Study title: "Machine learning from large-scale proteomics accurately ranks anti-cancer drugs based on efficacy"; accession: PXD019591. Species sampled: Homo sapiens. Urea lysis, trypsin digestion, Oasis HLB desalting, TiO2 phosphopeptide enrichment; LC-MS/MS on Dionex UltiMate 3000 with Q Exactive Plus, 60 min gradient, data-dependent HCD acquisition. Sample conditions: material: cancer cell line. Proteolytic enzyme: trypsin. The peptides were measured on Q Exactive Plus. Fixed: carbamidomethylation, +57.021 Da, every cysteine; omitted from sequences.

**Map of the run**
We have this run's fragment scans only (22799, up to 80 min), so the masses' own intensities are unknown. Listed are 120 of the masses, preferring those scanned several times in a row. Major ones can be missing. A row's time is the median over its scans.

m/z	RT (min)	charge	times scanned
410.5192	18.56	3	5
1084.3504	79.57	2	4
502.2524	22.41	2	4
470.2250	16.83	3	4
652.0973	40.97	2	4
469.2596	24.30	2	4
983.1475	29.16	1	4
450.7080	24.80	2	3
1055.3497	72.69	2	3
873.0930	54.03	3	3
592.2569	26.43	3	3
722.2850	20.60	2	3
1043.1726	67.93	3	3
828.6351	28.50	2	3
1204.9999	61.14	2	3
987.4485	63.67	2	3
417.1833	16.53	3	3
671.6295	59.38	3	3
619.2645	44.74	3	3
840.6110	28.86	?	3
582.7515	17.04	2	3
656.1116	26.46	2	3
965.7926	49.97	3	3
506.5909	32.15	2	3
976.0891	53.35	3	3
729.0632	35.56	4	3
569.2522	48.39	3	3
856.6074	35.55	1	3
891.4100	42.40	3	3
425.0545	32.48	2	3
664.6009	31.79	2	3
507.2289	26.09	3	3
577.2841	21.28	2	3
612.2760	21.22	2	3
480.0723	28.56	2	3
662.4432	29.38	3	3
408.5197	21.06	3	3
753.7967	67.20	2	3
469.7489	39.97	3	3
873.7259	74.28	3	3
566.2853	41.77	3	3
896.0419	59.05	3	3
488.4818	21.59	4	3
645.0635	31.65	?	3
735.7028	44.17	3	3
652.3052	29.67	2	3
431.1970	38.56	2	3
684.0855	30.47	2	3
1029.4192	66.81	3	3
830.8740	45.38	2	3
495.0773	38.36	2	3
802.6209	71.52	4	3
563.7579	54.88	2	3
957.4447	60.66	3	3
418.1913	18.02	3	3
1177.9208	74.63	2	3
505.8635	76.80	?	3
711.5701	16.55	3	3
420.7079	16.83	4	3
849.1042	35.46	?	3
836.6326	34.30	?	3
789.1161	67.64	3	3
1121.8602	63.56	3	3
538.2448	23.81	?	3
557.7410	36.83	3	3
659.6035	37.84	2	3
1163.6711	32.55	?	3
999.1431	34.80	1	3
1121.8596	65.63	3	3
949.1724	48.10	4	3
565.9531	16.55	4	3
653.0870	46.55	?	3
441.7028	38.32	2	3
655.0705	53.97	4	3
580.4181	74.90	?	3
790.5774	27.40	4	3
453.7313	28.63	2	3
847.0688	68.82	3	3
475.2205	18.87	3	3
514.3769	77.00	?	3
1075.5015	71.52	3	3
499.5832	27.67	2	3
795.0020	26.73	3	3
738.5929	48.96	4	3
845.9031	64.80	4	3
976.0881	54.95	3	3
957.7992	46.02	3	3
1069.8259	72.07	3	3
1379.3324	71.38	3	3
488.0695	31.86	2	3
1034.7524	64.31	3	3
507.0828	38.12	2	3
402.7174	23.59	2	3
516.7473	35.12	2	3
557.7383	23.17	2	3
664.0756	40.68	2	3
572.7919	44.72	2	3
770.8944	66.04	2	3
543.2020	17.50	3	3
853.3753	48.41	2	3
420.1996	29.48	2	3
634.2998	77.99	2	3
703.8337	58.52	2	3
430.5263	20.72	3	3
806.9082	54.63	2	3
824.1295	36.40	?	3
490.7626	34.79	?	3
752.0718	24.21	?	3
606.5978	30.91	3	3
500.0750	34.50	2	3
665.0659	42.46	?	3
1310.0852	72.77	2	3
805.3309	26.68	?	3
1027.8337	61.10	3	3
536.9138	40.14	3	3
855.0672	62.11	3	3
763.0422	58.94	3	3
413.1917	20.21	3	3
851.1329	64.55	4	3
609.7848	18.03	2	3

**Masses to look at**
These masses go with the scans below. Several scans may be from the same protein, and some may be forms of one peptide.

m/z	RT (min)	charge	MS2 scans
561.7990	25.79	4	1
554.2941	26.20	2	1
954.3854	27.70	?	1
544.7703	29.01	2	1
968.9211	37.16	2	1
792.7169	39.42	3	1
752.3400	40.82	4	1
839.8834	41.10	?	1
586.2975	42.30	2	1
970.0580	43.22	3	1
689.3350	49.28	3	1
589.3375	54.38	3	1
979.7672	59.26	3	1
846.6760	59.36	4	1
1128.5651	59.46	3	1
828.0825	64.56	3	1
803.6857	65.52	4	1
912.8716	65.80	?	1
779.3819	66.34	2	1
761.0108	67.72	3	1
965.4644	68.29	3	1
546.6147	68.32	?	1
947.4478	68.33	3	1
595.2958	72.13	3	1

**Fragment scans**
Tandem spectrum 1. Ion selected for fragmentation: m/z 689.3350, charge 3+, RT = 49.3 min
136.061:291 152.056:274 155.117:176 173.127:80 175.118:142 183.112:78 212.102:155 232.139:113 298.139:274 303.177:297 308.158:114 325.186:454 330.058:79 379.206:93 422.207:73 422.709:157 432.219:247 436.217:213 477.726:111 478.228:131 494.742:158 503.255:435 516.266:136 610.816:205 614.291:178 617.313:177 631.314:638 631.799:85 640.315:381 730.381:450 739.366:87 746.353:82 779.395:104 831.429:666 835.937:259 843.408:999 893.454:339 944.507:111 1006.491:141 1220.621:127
Best candidate: S[+79.9663]LDLDRGPSTLTVQAEQR
Confidence: 0.99
Runners-up: none found
Fragment assignments: 175.118 (y1) | 303.177 (y2) | 432.219 (y3) | 503.255 (y4) | 631.314 (y5) | 730.381 (y6) | 831.429 (y7) | 944.507 (y8) | 779.395 (y14^2+) | 835.937 (y15^2+) | 893.454 (y16^2+) | 614.291 (y5-17) | 183.112 (b2-98) | 298.139 (b3-98) | 739.366 (b7-98)

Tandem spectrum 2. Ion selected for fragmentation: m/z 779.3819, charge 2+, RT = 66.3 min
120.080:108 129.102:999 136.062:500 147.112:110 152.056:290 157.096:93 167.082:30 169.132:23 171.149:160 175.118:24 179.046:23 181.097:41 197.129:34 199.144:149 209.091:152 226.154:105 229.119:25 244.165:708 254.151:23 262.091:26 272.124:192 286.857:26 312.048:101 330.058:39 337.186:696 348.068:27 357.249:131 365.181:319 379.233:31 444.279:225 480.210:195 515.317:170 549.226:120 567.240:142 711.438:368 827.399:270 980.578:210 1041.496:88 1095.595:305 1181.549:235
Best candidate: [-17.0265]-QPGVDSLS[+79.9663]PVASLPK
Confidence: 0.90
Runners-up: [-17.0265]-QPGVDS[+79.9663]LSPVASLPK (0.05)
Fragment assignments under the best match: 147.112 (y1) | 244.165 (y2) | 357.249 (y3) | 444.279 (y4) | 515.317 (y5) | 711.438 (y7) | 209.091 (b2) | 365.181 (b4) | 480.210 (b5) | 567.240 (b6) | 129.102 (y1-18) | 226.154 (y2-18) | 980.578 (y10-98) | 1095.595 (y11-98) | 549.226 (b6-18) | 181.097 (a2) | 337.186 (a4) | 157.096 (internal GV) | 169.132 (internal PV-28) | 197.129 (internal PV) | 254.151 (internal PGV) | 272.124 (internal GVD)

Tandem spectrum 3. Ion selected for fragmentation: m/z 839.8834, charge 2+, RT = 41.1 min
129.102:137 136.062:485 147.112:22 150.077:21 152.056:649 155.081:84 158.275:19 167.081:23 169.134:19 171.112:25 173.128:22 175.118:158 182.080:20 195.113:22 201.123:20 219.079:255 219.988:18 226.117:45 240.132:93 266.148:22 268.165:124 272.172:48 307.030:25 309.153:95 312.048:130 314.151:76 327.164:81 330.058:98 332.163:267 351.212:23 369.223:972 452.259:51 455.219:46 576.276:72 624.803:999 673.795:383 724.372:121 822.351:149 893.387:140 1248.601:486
Best candidate: LSMPTQQASGQT[+79.9663]PPR
Confidence: 0.98
Runners-up: none found
Fragment assignments: 175.118 (y1) | 272.172 (y2) | 369.223 (y3) | 822.351 (y7) | 893.387 (y8) | 201.123 (b2) | 332.163 (b3) | 351.212 (y3-18) | 452.259 (y4-98) | 724.372 (y7-98) | 314.151 (b3-18) | 173.128 (a2) | 309.153 (internal PTQ-18) | 327.164 (internal PTQ)

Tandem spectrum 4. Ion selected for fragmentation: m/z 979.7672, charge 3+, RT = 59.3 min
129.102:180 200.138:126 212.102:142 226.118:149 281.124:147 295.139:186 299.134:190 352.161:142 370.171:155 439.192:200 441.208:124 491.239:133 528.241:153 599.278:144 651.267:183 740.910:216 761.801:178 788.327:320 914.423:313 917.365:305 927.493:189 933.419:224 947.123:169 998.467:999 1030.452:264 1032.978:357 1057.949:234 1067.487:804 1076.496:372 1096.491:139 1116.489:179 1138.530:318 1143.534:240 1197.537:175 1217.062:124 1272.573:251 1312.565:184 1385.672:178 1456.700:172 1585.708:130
Best candidate: ASASASAAASS[+79.9663]PAGGGAEALELLEHCGVCR
Confidence: 0.85
Runners-up: none found
Fragment assignments: 491.239 (y4) | 651.267 (y5) | 788.327 (y6) | 917.365 (y7) | 1030.452 (y8) | 1143.534 (y9) | 1272.573 (y10) | 1385.672 (y11) | 1456.700 (y12) | 914.423 (y17^2+) | 998.467 (y19^2+) | 1032.978 (y20-98^2+) | 1076.496 (y21-98^2+) | 1116.489 (y21-18^2+) | 212.102 (b3-18) | 299.134 (b4-18) | 370.171 (b5-18) | 528.241 (b7-18) | 599.278 (b8-18) | 226.118 (internal PAG)

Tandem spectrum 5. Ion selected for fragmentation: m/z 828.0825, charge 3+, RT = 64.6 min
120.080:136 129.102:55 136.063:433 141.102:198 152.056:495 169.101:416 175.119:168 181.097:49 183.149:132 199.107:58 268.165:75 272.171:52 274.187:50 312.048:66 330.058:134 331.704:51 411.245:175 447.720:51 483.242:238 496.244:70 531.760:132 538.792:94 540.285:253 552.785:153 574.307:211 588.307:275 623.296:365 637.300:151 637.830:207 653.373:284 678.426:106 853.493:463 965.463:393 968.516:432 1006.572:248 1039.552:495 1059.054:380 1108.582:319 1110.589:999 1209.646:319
Best candidate: APVDEDRLS[+79.9663]PLVAADSLLEHVR
Confidence: 0.99
Runners-up: none found
Fragment assignments: 175.119 (y1) | 274.187 (y2) | 411.245 (y3) | 540.285 (y4) | 653.373 (y5) | 853.493 (y7) | 968.516 (y8) | 1039.552 (y9) | 1110.589 (y10) | 1209.646 (y11) | 268.165 (b3) | 637.300 (b11^2+) | 1059.054 (y19-98^2+) | 1108.582 (y20-98^2+) | 965.463 (b9-98) | 483.242 (b9-98^2+) | 531.760 (b10-98^2+) | 588.307 (b11-98^2+) | 141.102 (a2)

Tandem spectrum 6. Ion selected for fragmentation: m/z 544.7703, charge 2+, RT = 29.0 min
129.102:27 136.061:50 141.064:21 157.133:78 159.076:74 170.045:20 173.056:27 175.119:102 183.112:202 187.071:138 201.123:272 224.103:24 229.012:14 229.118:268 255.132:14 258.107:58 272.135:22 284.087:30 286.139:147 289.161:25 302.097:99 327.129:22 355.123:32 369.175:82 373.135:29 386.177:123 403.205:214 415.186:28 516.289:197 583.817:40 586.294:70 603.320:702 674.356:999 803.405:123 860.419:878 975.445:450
Best candidate: LDGEASINNR
Confidence: 0.99
Runners-up: none found
Fragment assignments: 175.119 (y1) | 289.161 (y2) | 403.205 (y3) | 516.289 (y4) | 603.320 (y5) | 674.356 (y6) | 803.405 (y7) | 860.419 (y8) | 975.445 (y9) | 229.118 (b2) | 286.139 (b3) | 415.186 (b4) | 272.135 (y2-17) | 386.177 (y3-17) | 586.294 (y5-17) | 201.123 (a2) | 141.064 (internal AS-18) | 159.076 (internal AS) | 173.056 (internal DG) | 187.071 (internal GE) | 258.107 (internal GEA) | 284.087 (internal DGE-18) | 302.097 (internal DGE) | 373.135 (internal DGEA)

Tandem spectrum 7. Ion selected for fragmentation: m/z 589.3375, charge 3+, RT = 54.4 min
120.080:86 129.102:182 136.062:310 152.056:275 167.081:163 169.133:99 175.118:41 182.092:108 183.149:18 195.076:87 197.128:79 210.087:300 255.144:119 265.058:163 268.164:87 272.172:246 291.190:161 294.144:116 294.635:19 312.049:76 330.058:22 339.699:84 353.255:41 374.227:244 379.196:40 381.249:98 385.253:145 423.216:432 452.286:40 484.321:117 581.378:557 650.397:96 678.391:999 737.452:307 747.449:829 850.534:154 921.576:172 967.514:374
Best candidate: IKVEPVALAPS[+79.9663]PVIPR
Confidence: 0.99
Runners-up: none found
Fragment assignments: 175.118 (y1) | 272.172 (y2) | 385.253 (y3) | 484.321 (y4) | 581.378 (y5) | 291.190 (y5^2+) | 423.216 (y7^2+) | 737.452 (b7) | 850.534 (b8) | 921.576 (b9) | 255.144 (y2-17) | 650.397 (y6-98) | 747.449 (y7-98) | 374.227 (y7-98^2+) | 452.286 (b4-18) | 169.133 (internal PV-28) | 197.128 (internal PV) | 265.058 (internal PS[+79.9663]) | 268.164 (internal PVA) | 381.249 (internal PVAL)

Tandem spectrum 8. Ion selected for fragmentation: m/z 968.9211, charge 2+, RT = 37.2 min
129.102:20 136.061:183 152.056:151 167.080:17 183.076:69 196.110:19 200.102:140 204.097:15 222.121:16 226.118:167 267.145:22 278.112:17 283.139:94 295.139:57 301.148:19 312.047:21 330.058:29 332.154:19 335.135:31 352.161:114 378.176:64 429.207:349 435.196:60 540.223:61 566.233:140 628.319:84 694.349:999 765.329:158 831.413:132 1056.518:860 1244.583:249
Best candidate: AQTS[+79.9663]PQGMPQHPPAPQGQ
Confidence: 0.98
Runners-up: none found
Fragment assignments: 204.097 (y2) | 332.154 (y3) | 429.207 (y4) | 694.349 (y7) | 831.413 (y8) | 1056.518 (y10) | 1244.583 (y12) | 200.102 (b2) | 301.148 (b3) | 183.076 (b2-17) | 283.139 (b3-18) | 226.118 (internal PQ) | 628.319 (internal PQHPPA)

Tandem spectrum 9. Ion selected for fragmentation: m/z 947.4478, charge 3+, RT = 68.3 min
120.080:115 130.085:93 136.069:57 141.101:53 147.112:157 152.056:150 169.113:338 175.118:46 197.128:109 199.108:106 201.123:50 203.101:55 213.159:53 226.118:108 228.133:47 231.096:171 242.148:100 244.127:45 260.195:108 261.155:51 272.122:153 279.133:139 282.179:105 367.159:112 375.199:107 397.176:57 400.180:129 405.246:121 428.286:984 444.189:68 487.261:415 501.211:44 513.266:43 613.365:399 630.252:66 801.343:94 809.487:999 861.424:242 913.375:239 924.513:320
Best candidate: TEFTQGMILPTMNGES[+79.9663]VDPVGQPALK
Confidence: 0.70
Runners-up: TEFTQGMILPT[+79.9663]MNGESVDPVGQPALK (0.20)
Fragment assignments under the best match: 147.112 (y1) | 260.195 (y2) | 428.286 (y4) | 613.365 (y6) | 809.487 (y8) | 405.246 (y8^2+) | 924.513 (y9) | 231.096 (b2) | 130.085 (y1-17) | 861.424 (y17-98^2+) | 203.101 (a2) | 197.128 (internal PV) | 199.108 (internal PT) | 226.118 (internal QP) | 282.179 (internal PAL) | 444.189 (internal PTMN) | 501.211 (internal PTMNG) | 630.252 (internal PTMNGE) | 120.080 (imm(F))

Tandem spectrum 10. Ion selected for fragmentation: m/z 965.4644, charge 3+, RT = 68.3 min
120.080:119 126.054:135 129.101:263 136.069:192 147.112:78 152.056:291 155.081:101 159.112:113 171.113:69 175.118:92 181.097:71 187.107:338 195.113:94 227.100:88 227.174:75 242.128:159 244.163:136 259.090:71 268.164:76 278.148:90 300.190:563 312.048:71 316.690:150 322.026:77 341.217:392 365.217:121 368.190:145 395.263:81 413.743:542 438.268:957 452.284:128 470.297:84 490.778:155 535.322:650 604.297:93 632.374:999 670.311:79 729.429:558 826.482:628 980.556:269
Best candidate: SVLLGVDLGSMDEEEEIAT[+79.9663]PPPPPPPK
Confidence: 0.85
Runners-up: none found
Fragment assignments: 147.112 (y1) | 244.163 (y2) | 341.217 (y3) | 171.113 (y3^2+) | 438.268 (y4) | 535.322 (y5) | 268.164 (y5^2+) | 632.374 (y6) | 316.690 (y6^2+) | 729.429 (y7) | 365.217 (y7^2+) | 826.482 (y8) | 413.743 (y8^2+) | 187.107 (b2) | 300.190 (b3) | 470.297 (b5) | 129.101 (y1-18) | 980.556 (y10-98) | 490.778 (y10-98^2+) | 395.263 (b4-18) | 452.284 (b5-18) | 159.112 (a2) | 195.113 (internal PP) | 227.174 (internal LL) | 259.090 (internal EE)

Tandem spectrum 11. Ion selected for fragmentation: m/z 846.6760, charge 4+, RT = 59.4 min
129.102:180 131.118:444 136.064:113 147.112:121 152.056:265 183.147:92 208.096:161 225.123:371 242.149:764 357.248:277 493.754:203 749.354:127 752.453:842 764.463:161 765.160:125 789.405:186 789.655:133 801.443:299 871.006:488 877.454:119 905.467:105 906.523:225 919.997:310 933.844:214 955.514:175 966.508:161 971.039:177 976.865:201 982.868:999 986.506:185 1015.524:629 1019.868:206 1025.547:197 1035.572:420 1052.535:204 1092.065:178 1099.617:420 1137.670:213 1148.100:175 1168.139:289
Best candidate: IQFTSLYHKEEAPAS[+79.9663]PLRPLYPQIS[+79.9663]PLK
Confidence: 0.90
Runners-up: none found
Fragment assignments: 147.112 (y1) | 357.248 (y3) | 801.443 (y13^2+) | 242.149 (b2) | 129.102 (y1-18) | 764.463 (y7-98) | 1137.670 (y10-98) | 752.453 (y13-98^2+) | 919.997 (y16-98^2+) | 955.514 (y17-98^2+) | 225.123 (b2-17)

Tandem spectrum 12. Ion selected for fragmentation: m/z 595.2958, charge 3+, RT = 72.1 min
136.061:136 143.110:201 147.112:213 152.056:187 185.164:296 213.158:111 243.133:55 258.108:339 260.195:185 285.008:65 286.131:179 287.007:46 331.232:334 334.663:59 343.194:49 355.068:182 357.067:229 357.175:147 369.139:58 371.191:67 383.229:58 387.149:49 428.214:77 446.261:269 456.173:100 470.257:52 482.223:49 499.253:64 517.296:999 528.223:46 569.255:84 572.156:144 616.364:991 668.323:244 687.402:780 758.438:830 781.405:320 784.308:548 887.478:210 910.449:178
Best candidate: VLS[+79.9663]TSTDLEAAVADALK
Confidence: 0.45
Runners-up: VLSTS[+79.9663]TDLEAAVADALK (0.25); VLST[+79.9663]STDLEAAVADALK (0.20); VLSTST[+79.9663]DLEAAVADALK (0.10)
Fragment assignments under the best match: 147.112 (y1) | 260.195 (y2) | 331.232 (y3) | 446.261 (y4) | 517.296 (y5) | 616.364 (y6) | 687.402 (y7) | 758.438 (y8) | 887.478 (y9) | 213.158 (b2) | 784.308 (b7) | 383.229 (b4-98) | 470.257 (b5-98) | 185.164 (a2) | 243.133 (internal LE) | 258.108 (internal ADA) | 357.175 (internal AVAD) | 371.191 (internal EAAV)

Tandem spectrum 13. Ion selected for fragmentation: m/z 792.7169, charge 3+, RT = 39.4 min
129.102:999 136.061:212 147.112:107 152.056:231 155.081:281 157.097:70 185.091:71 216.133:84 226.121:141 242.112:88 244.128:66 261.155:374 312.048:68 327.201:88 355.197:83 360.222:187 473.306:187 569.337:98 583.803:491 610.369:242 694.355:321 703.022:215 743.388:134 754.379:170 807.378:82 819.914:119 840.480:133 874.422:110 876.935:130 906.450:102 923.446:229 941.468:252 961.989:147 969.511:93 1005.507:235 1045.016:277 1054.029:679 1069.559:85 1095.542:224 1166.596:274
Best candidate: not identified

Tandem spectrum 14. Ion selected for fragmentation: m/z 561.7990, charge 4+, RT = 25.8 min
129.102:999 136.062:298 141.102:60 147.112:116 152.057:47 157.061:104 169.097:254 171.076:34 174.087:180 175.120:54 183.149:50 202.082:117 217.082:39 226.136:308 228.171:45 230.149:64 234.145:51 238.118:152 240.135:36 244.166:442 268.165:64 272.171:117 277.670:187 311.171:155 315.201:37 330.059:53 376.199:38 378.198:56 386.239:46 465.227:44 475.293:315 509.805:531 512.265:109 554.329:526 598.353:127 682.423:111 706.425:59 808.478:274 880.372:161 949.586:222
Best candidate: NSSNKPAVTTKS[+79.9663]PAVKPAAAPK
Confidence: 0.85
Runners-up: none found
Fragment assignments: 147.112 (y1) | 244.166 (y2) | 315.201 (y3) | 386.239 (y4) | 554.329 (y6) | 277.670 (y6^2+) | 682.423 (y7) | 949.586 (y10) | 475.293 (y10^2+) | 202.082 (b2) | 129.102 (y1-18) | 509.805 (y11-98^2+) | 808.478 (y17-98^2+) | 174.087 (a2) | 141.102 (internal PA-28) | 169.097 (internal PA) | 228.171 (internal VK) | 230.149 (internal TK) | 240.135 (internal PAA) | 268.165 (internal PAV) | 311.171 (internal PAAA) | 598.353 (internal PAVTTK)

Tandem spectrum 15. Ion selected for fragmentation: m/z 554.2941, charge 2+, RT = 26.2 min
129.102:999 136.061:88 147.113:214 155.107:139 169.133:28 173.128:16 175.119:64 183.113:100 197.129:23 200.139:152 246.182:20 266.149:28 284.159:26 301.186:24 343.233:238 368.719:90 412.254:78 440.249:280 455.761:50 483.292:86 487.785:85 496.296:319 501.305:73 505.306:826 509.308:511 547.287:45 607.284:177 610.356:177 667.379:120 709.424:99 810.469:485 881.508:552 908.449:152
Best candidate: KATVTPS[+79.9663]PVK
Confidence: 0.99
Runners-up: none found
Fragment assignments: 147.113 (y1) | 246.182 (y2) | 343.233 (y3) | 607.284 (y5) | 908.449 (y8) | 200.139 (b2) | 301.186 (b3) | 501.305 (b5) | 129.102 (y1-18) | 412.254 (y4-98) | 509.308 (y5-98) | 610.356 (y6-98) | 709.424 (y7-98) | 810.469 (y8-98) | 881.508 (y9-98) | 183.113 (b2-17) | 284.159 (b3-17) | 483.292 (b5-18) | 667.379 (b7-98) | 505.306 (prec-98^2+) | 169.133 (internal PV-28) | 197.129 (internal PV)

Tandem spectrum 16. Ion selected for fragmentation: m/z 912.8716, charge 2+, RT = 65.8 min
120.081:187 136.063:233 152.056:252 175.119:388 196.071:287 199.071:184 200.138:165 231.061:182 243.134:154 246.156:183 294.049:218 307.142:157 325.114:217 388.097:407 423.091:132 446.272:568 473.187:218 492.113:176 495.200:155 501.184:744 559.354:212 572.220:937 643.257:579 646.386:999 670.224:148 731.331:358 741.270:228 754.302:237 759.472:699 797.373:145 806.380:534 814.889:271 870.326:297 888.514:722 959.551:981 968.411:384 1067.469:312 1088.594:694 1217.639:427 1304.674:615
Best candidate: S[+79.9663]GS[+79.9663]ESEEAELSLSLAR
Confidence: 0.99
Runners-up: none found
Fragment assignments: 175.119 (y1) | 246.156 (y2) | 446.272 (y4) | 559.354 (y5) | 646.386 (y6) | 759.472 (y7) | 888.514 (y8) | 959.551 (y9) | 1088.594 (y10) | 1217.639 (y11) | 1304.674 (y12) | 294.049 (b3-98) | 423.091 (b4-98) | 243.134 (internal EL)

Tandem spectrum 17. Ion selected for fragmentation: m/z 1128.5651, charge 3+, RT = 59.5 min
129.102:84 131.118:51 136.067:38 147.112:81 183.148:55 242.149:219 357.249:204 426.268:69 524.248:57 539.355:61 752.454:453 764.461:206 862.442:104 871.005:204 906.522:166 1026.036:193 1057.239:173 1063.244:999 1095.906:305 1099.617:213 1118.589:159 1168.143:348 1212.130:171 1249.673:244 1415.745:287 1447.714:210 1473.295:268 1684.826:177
Same neutral mass as scan 11, in a different charge state and at about the same time. Recurring here: scan 11's b2, y1 and y3.
Best candidate: IQFTSLYHKEEAPAS[+79.9663]PLRPLYPQIS[+79.9663]PLK
Confidence: 0.85
Runners-up: none found
Fragment assignments: 147.112 (y1) | 357.249 (y3) | 524.248 (y4) | 862.442 (y7) | 242.149 (b2) | 1118.589 (b9) | 1447.714 (b12) | 129.102 (y1-18) | 426.268 (y4-98) | 539.355 (y5-98) | 764.461 (y7-98) | 752.454 (y13-98^2+) | 1684.826 (b15-98) | 1026.036 (b18-98^2+) | 1095.906 (prec-98^3+)

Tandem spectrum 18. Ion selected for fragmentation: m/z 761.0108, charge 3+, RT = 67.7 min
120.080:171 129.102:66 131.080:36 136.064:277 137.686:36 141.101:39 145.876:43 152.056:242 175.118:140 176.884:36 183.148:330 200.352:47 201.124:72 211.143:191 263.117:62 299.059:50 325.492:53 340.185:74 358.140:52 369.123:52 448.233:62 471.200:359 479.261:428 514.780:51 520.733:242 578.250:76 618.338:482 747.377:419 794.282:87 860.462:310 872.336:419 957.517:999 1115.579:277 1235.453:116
Best candidate: [-17.0265]-QGMSMRES[+79.9663]PVSAPLEGLICR
Confidence: 0.60
Runners-up: [-17.0265]-QGMS[+79.9663]MRESPVSAPLEGLICR (0.30)
Fragment assignments under the best match: 175.118 (y1) | 448.233 (y3) | 618.338 (y5) | 747.377 (y6) | 860.462 (y7) | 957.517 (y8) | 479.261 (y8^2+) | 514.780 (y9^2+) | 1115.579 (y10) | 369.123 (b4-18) | 872.336 (b8-98) | 1235.453 (b11-18) | 578.250 (b11-98^2+) | 183.148 (internal PL-28) | 211.143 (internal PL) | 340.185 (internal PLE)

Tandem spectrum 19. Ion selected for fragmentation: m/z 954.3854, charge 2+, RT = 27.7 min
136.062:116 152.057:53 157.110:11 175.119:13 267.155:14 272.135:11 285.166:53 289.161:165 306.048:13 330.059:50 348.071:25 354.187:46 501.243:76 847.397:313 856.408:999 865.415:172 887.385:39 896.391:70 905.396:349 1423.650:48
Best candidate: RQS[+79.9663]SGSATNVAST[+79.9663]PDNR
Confidence: 0.30
Runners-up: RQS[+79.9663]S[+79.9663]GSATNVASTPDNR (0.10); RQS[+79.9663]SGSATNVAS[+79.9663]TPDNR (0.10); RQS[+79.9663]SGS[+79.9663]ATNVASTPDNR (0.10)
Fragment assignments under the best match: 175.119 (y1) | 289.161 (y2) | 501.243 (y4) | 285.166 (b2) | 157.110 (y1-18) | 272.135 (y2-17) | 267.155 (b2-18) | 354.187 (b3-98) | 905.396 (prec-98^2+)

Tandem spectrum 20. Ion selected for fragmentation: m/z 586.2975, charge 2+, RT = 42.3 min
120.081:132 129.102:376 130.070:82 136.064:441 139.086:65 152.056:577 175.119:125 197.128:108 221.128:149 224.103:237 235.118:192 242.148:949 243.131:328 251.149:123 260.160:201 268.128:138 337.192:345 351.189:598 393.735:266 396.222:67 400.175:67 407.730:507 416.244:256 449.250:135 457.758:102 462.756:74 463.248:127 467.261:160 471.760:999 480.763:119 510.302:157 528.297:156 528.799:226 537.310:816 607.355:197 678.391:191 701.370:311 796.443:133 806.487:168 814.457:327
Best candidate: S[+79.9663]PTKAPHLQL
Confidence: 0.95
Runners-up: none found
Fragment assignments: 260.160 (y2) | 510.302 (y4) | 607.355 (y5) | 678.391 (y6) | 806.487 (y7) | 400.175 (b7^2+) | 242.148 (y2-18) | 243.131 (y2-17) | 268.128 (b3-98) | 396.222 (b4-98) | 467.261 (b5-98) | 701.370 (b7-98) | 351.189 (b7-98^2+) | 814.457 (b8-98) | 407.730 (b8-98^2+) | 471.760 (b9-98^2+) | 537.310 (prec-98^2+) | 235.118 (internal PH) | 251.149 (internal HL)

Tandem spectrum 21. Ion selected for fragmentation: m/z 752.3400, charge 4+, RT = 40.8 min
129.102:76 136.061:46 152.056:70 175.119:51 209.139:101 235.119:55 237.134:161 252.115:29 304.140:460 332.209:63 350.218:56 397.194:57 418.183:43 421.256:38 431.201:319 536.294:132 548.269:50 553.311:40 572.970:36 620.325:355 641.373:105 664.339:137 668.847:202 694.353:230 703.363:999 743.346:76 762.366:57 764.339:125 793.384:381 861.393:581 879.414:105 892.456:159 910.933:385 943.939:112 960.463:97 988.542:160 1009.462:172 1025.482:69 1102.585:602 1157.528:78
Best candidate: not identified

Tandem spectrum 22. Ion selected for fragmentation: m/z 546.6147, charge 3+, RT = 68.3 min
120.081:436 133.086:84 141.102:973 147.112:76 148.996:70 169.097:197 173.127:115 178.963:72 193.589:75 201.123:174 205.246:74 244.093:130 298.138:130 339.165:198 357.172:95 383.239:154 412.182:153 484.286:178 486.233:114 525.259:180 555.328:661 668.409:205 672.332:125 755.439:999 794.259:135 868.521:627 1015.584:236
Best candidate: S[+79.9663]VENLFLSLATHVK
Confidence: 0.99
Runners-up: none found
Fragment assignments: 147.112 (y1) | 383.239 (y3) | 484.286 (y4) | 555.328 (y5) | 668.409 (y6) | 755.439 (y7) | 868.521 (y8) | 1015.584 (y9) | 169.097 (b2-98) | 298.138 (b3-98) | 412.182 (b4-98) | 672.332 (b6-98) | 173.127 (internal LS-28) | 201.123 (internal LS) | 244.093 (internal EN) | 120.081 (imm(F))

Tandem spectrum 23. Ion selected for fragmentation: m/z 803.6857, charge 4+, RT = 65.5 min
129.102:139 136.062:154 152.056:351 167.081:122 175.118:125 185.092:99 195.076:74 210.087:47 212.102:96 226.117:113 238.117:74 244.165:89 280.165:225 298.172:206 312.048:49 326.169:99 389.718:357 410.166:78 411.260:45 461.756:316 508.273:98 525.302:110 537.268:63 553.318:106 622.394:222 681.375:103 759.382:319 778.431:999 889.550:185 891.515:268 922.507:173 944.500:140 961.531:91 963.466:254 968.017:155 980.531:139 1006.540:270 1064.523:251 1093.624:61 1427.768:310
Best candidate: PSLLNPTGSILVSS[+79.9663]PLKPNPLDLPQLQHR
Confidence: 0.70
Runners-up: PSLLNPTGSILVS[+79.9663]SPLKPNPLDLPQLQHR (0.25)
Fragment assignments under the best match: 175.118 (y1) | 553.318 (y4) | 681.375 (y5) | 778.431 (y6) | 389.718 (y6^2+) | 891.515 (y7) | 1006.540 (y8) | 1427.768 (y12) | 185.092 (b2) | 298.172 (b3) | 411.260 (b4) | 525.302 (b5) | 980.531 (b10) | 1093.624 (b11) | 961.531 (y17-98^2+) | 167.081 (b2-18) | 280.165 (b3-18) | 508.273 (b5-17) | 212.102 (internal NP) | 226.117 (internal PQ) | 326.169 (internal PLD) | 537.268 (internal PNPLD)

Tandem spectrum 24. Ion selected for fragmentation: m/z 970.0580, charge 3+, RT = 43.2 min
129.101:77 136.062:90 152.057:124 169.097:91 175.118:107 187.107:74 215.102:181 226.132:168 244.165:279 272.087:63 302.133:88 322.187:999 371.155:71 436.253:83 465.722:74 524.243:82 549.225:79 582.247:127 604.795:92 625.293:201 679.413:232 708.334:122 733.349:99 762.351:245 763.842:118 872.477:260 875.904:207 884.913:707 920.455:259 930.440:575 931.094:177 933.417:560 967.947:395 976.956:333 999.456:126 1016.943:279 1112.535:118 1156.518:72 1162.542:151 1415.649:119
Best candidate: VDSSTNSS[+79.9663]PSPQQSESLS[+79.9663]PAHTSDFR
Confidence: 0.45
Runners-up: VDSSTNSSPS[+79.9663]PQQSESLS[+79.9663]PAHTSDFR (0.25); VDSSTNS[+79.9663]SPSPQQSESLS[+79.9663]PAHTSDFR (0.15); VDSS[+79.9663]TNSSPSPQQSESLS[+79.9663]PAHTSDFR (0.05)
Fragment assignments under the best match: 175.118 (y1) | 322.187 (y2) | 524.243 (y4) | 625.293 (y5) | 762.351 (y6) | 930.440 (y8) | 465.722 (y8^2+) | 549.225 (y9^2+) | 215.102 (b2) | 302.133 (b3) | 999.456 (y9-98) | 1112.535 (y10-98) | 1415.649 (y13-98) | 708.334 (y13-98^2+) | 884.913 (y16-98^2+) | 976.956 (y18-98^2+) | 1016.943 (y18-18^2+) | 371.155 (b4-18) | 187.107 (a2) | 169.097 (internal PA)

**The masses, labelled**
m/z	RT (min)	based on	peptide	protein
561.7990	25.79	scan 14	NSSNKPAVTTKS[+79.9663]PAVKPAAAPK	NOLC1
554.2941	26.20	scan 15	KATVTPS[+79.9663]PVK	NUCKS1
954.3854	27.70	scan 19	RQS[+79.9663]SGSATNVAST[+79.9663]PDNR (only a guess)	CLASP1, if the peptide is right
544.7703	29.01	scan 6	LDGEASINNR	AHSA1
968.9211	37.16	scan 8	AQTS[+79.9663]PQGMPQHPPAPQGQ	FUBP1
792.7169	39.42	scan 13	no label	-
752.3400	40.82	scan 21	no label	-
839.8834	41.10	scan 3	LSMPTQQASGQT[+79.9663]PPR	ELF2
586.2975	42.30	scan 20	S[+79.9663]PTKAPHLQL	EPB41L2
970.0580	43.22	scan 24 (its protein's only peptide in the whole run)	VDSSTNSS[+79.9663]PSPQQSESLS[+79.9663]PAHTSDFR (site uncertain)	BCL7B (rests on one peptide)
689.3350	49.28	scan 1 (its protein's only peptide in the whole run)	S[+79.9663]LDLDRGPSTLTVQAEQR	TMEM200A (rests on one peptide)
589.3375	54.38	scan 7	IKVEPVALAPS[+79.9663]PVIPR	TAF3
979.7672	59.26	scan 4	ASASASAAASS[+79.9663]PAGGGAEALELLEHCGVCR	TRIM28
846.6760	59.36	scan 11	IQFTSLYHKEEAPAS[+79.9663]PLRPLYPQIS[+79.9663]PLK	FOXK1
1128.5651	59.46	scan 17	IQFTSLYHKEEAPAS[+79.9663]PLRPLYPQIS[+79.9663]PLK	FOXK1
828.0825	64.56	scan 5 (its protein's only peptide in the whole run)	APVDEDRLS[+79.9663]PLVAADSLLEHVR	E2F1 (rests on one peptide)
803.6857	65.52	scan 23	PSLLNPTGSILVSS[+79.9663]PLKPNPLDLPQLQHR (site uncertain)	NCOR1
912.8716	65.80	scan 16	S[+79.9663]GS[+79.9663]ESEEAELSLSLAR	LYSMD2
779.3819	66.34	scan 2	[-17.0265]-QPGVDSLS[+79.9663]PVASLPK (site uncertain)	ZMYM2
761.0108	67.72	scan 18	[-17.0265]-QGMSMRES[+79.9663]PVSAPLEGLICR (site uncertain)	NCOR1
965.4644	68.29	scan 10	SVLLGVDLGSMDEEEEIAT[+79.9663]PPPPPPPK	STIP1
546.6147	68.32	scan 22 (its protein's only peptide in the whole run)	S[+79.9663]VENLFLSLATHVK	SYTL3 (rests on one peptide)
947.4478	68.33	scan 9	TEFTQGMILPTMNGES[+79.9663]VDPVGQPALK (site uncertain)	AHSA1
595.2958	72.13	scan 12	VLS[+79.9663]TSTDLEAAVADALK (site uncertain)	CLASP1

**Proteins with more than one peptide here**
- Scans 6 and 9: 2 peptides of Activator of 90 kDa heat shock protein ATPase homolog 1 (AHSA1, O95433). These scans cover residues 64-73 and 157-182 of its 338 residues.
- Scans 18 and 23: 2 peptides of Nuclear receptor corepressor 1 (NCOR1, O75376). These scans cover residues 905-933 and 1256-1275 of its 2440 residues.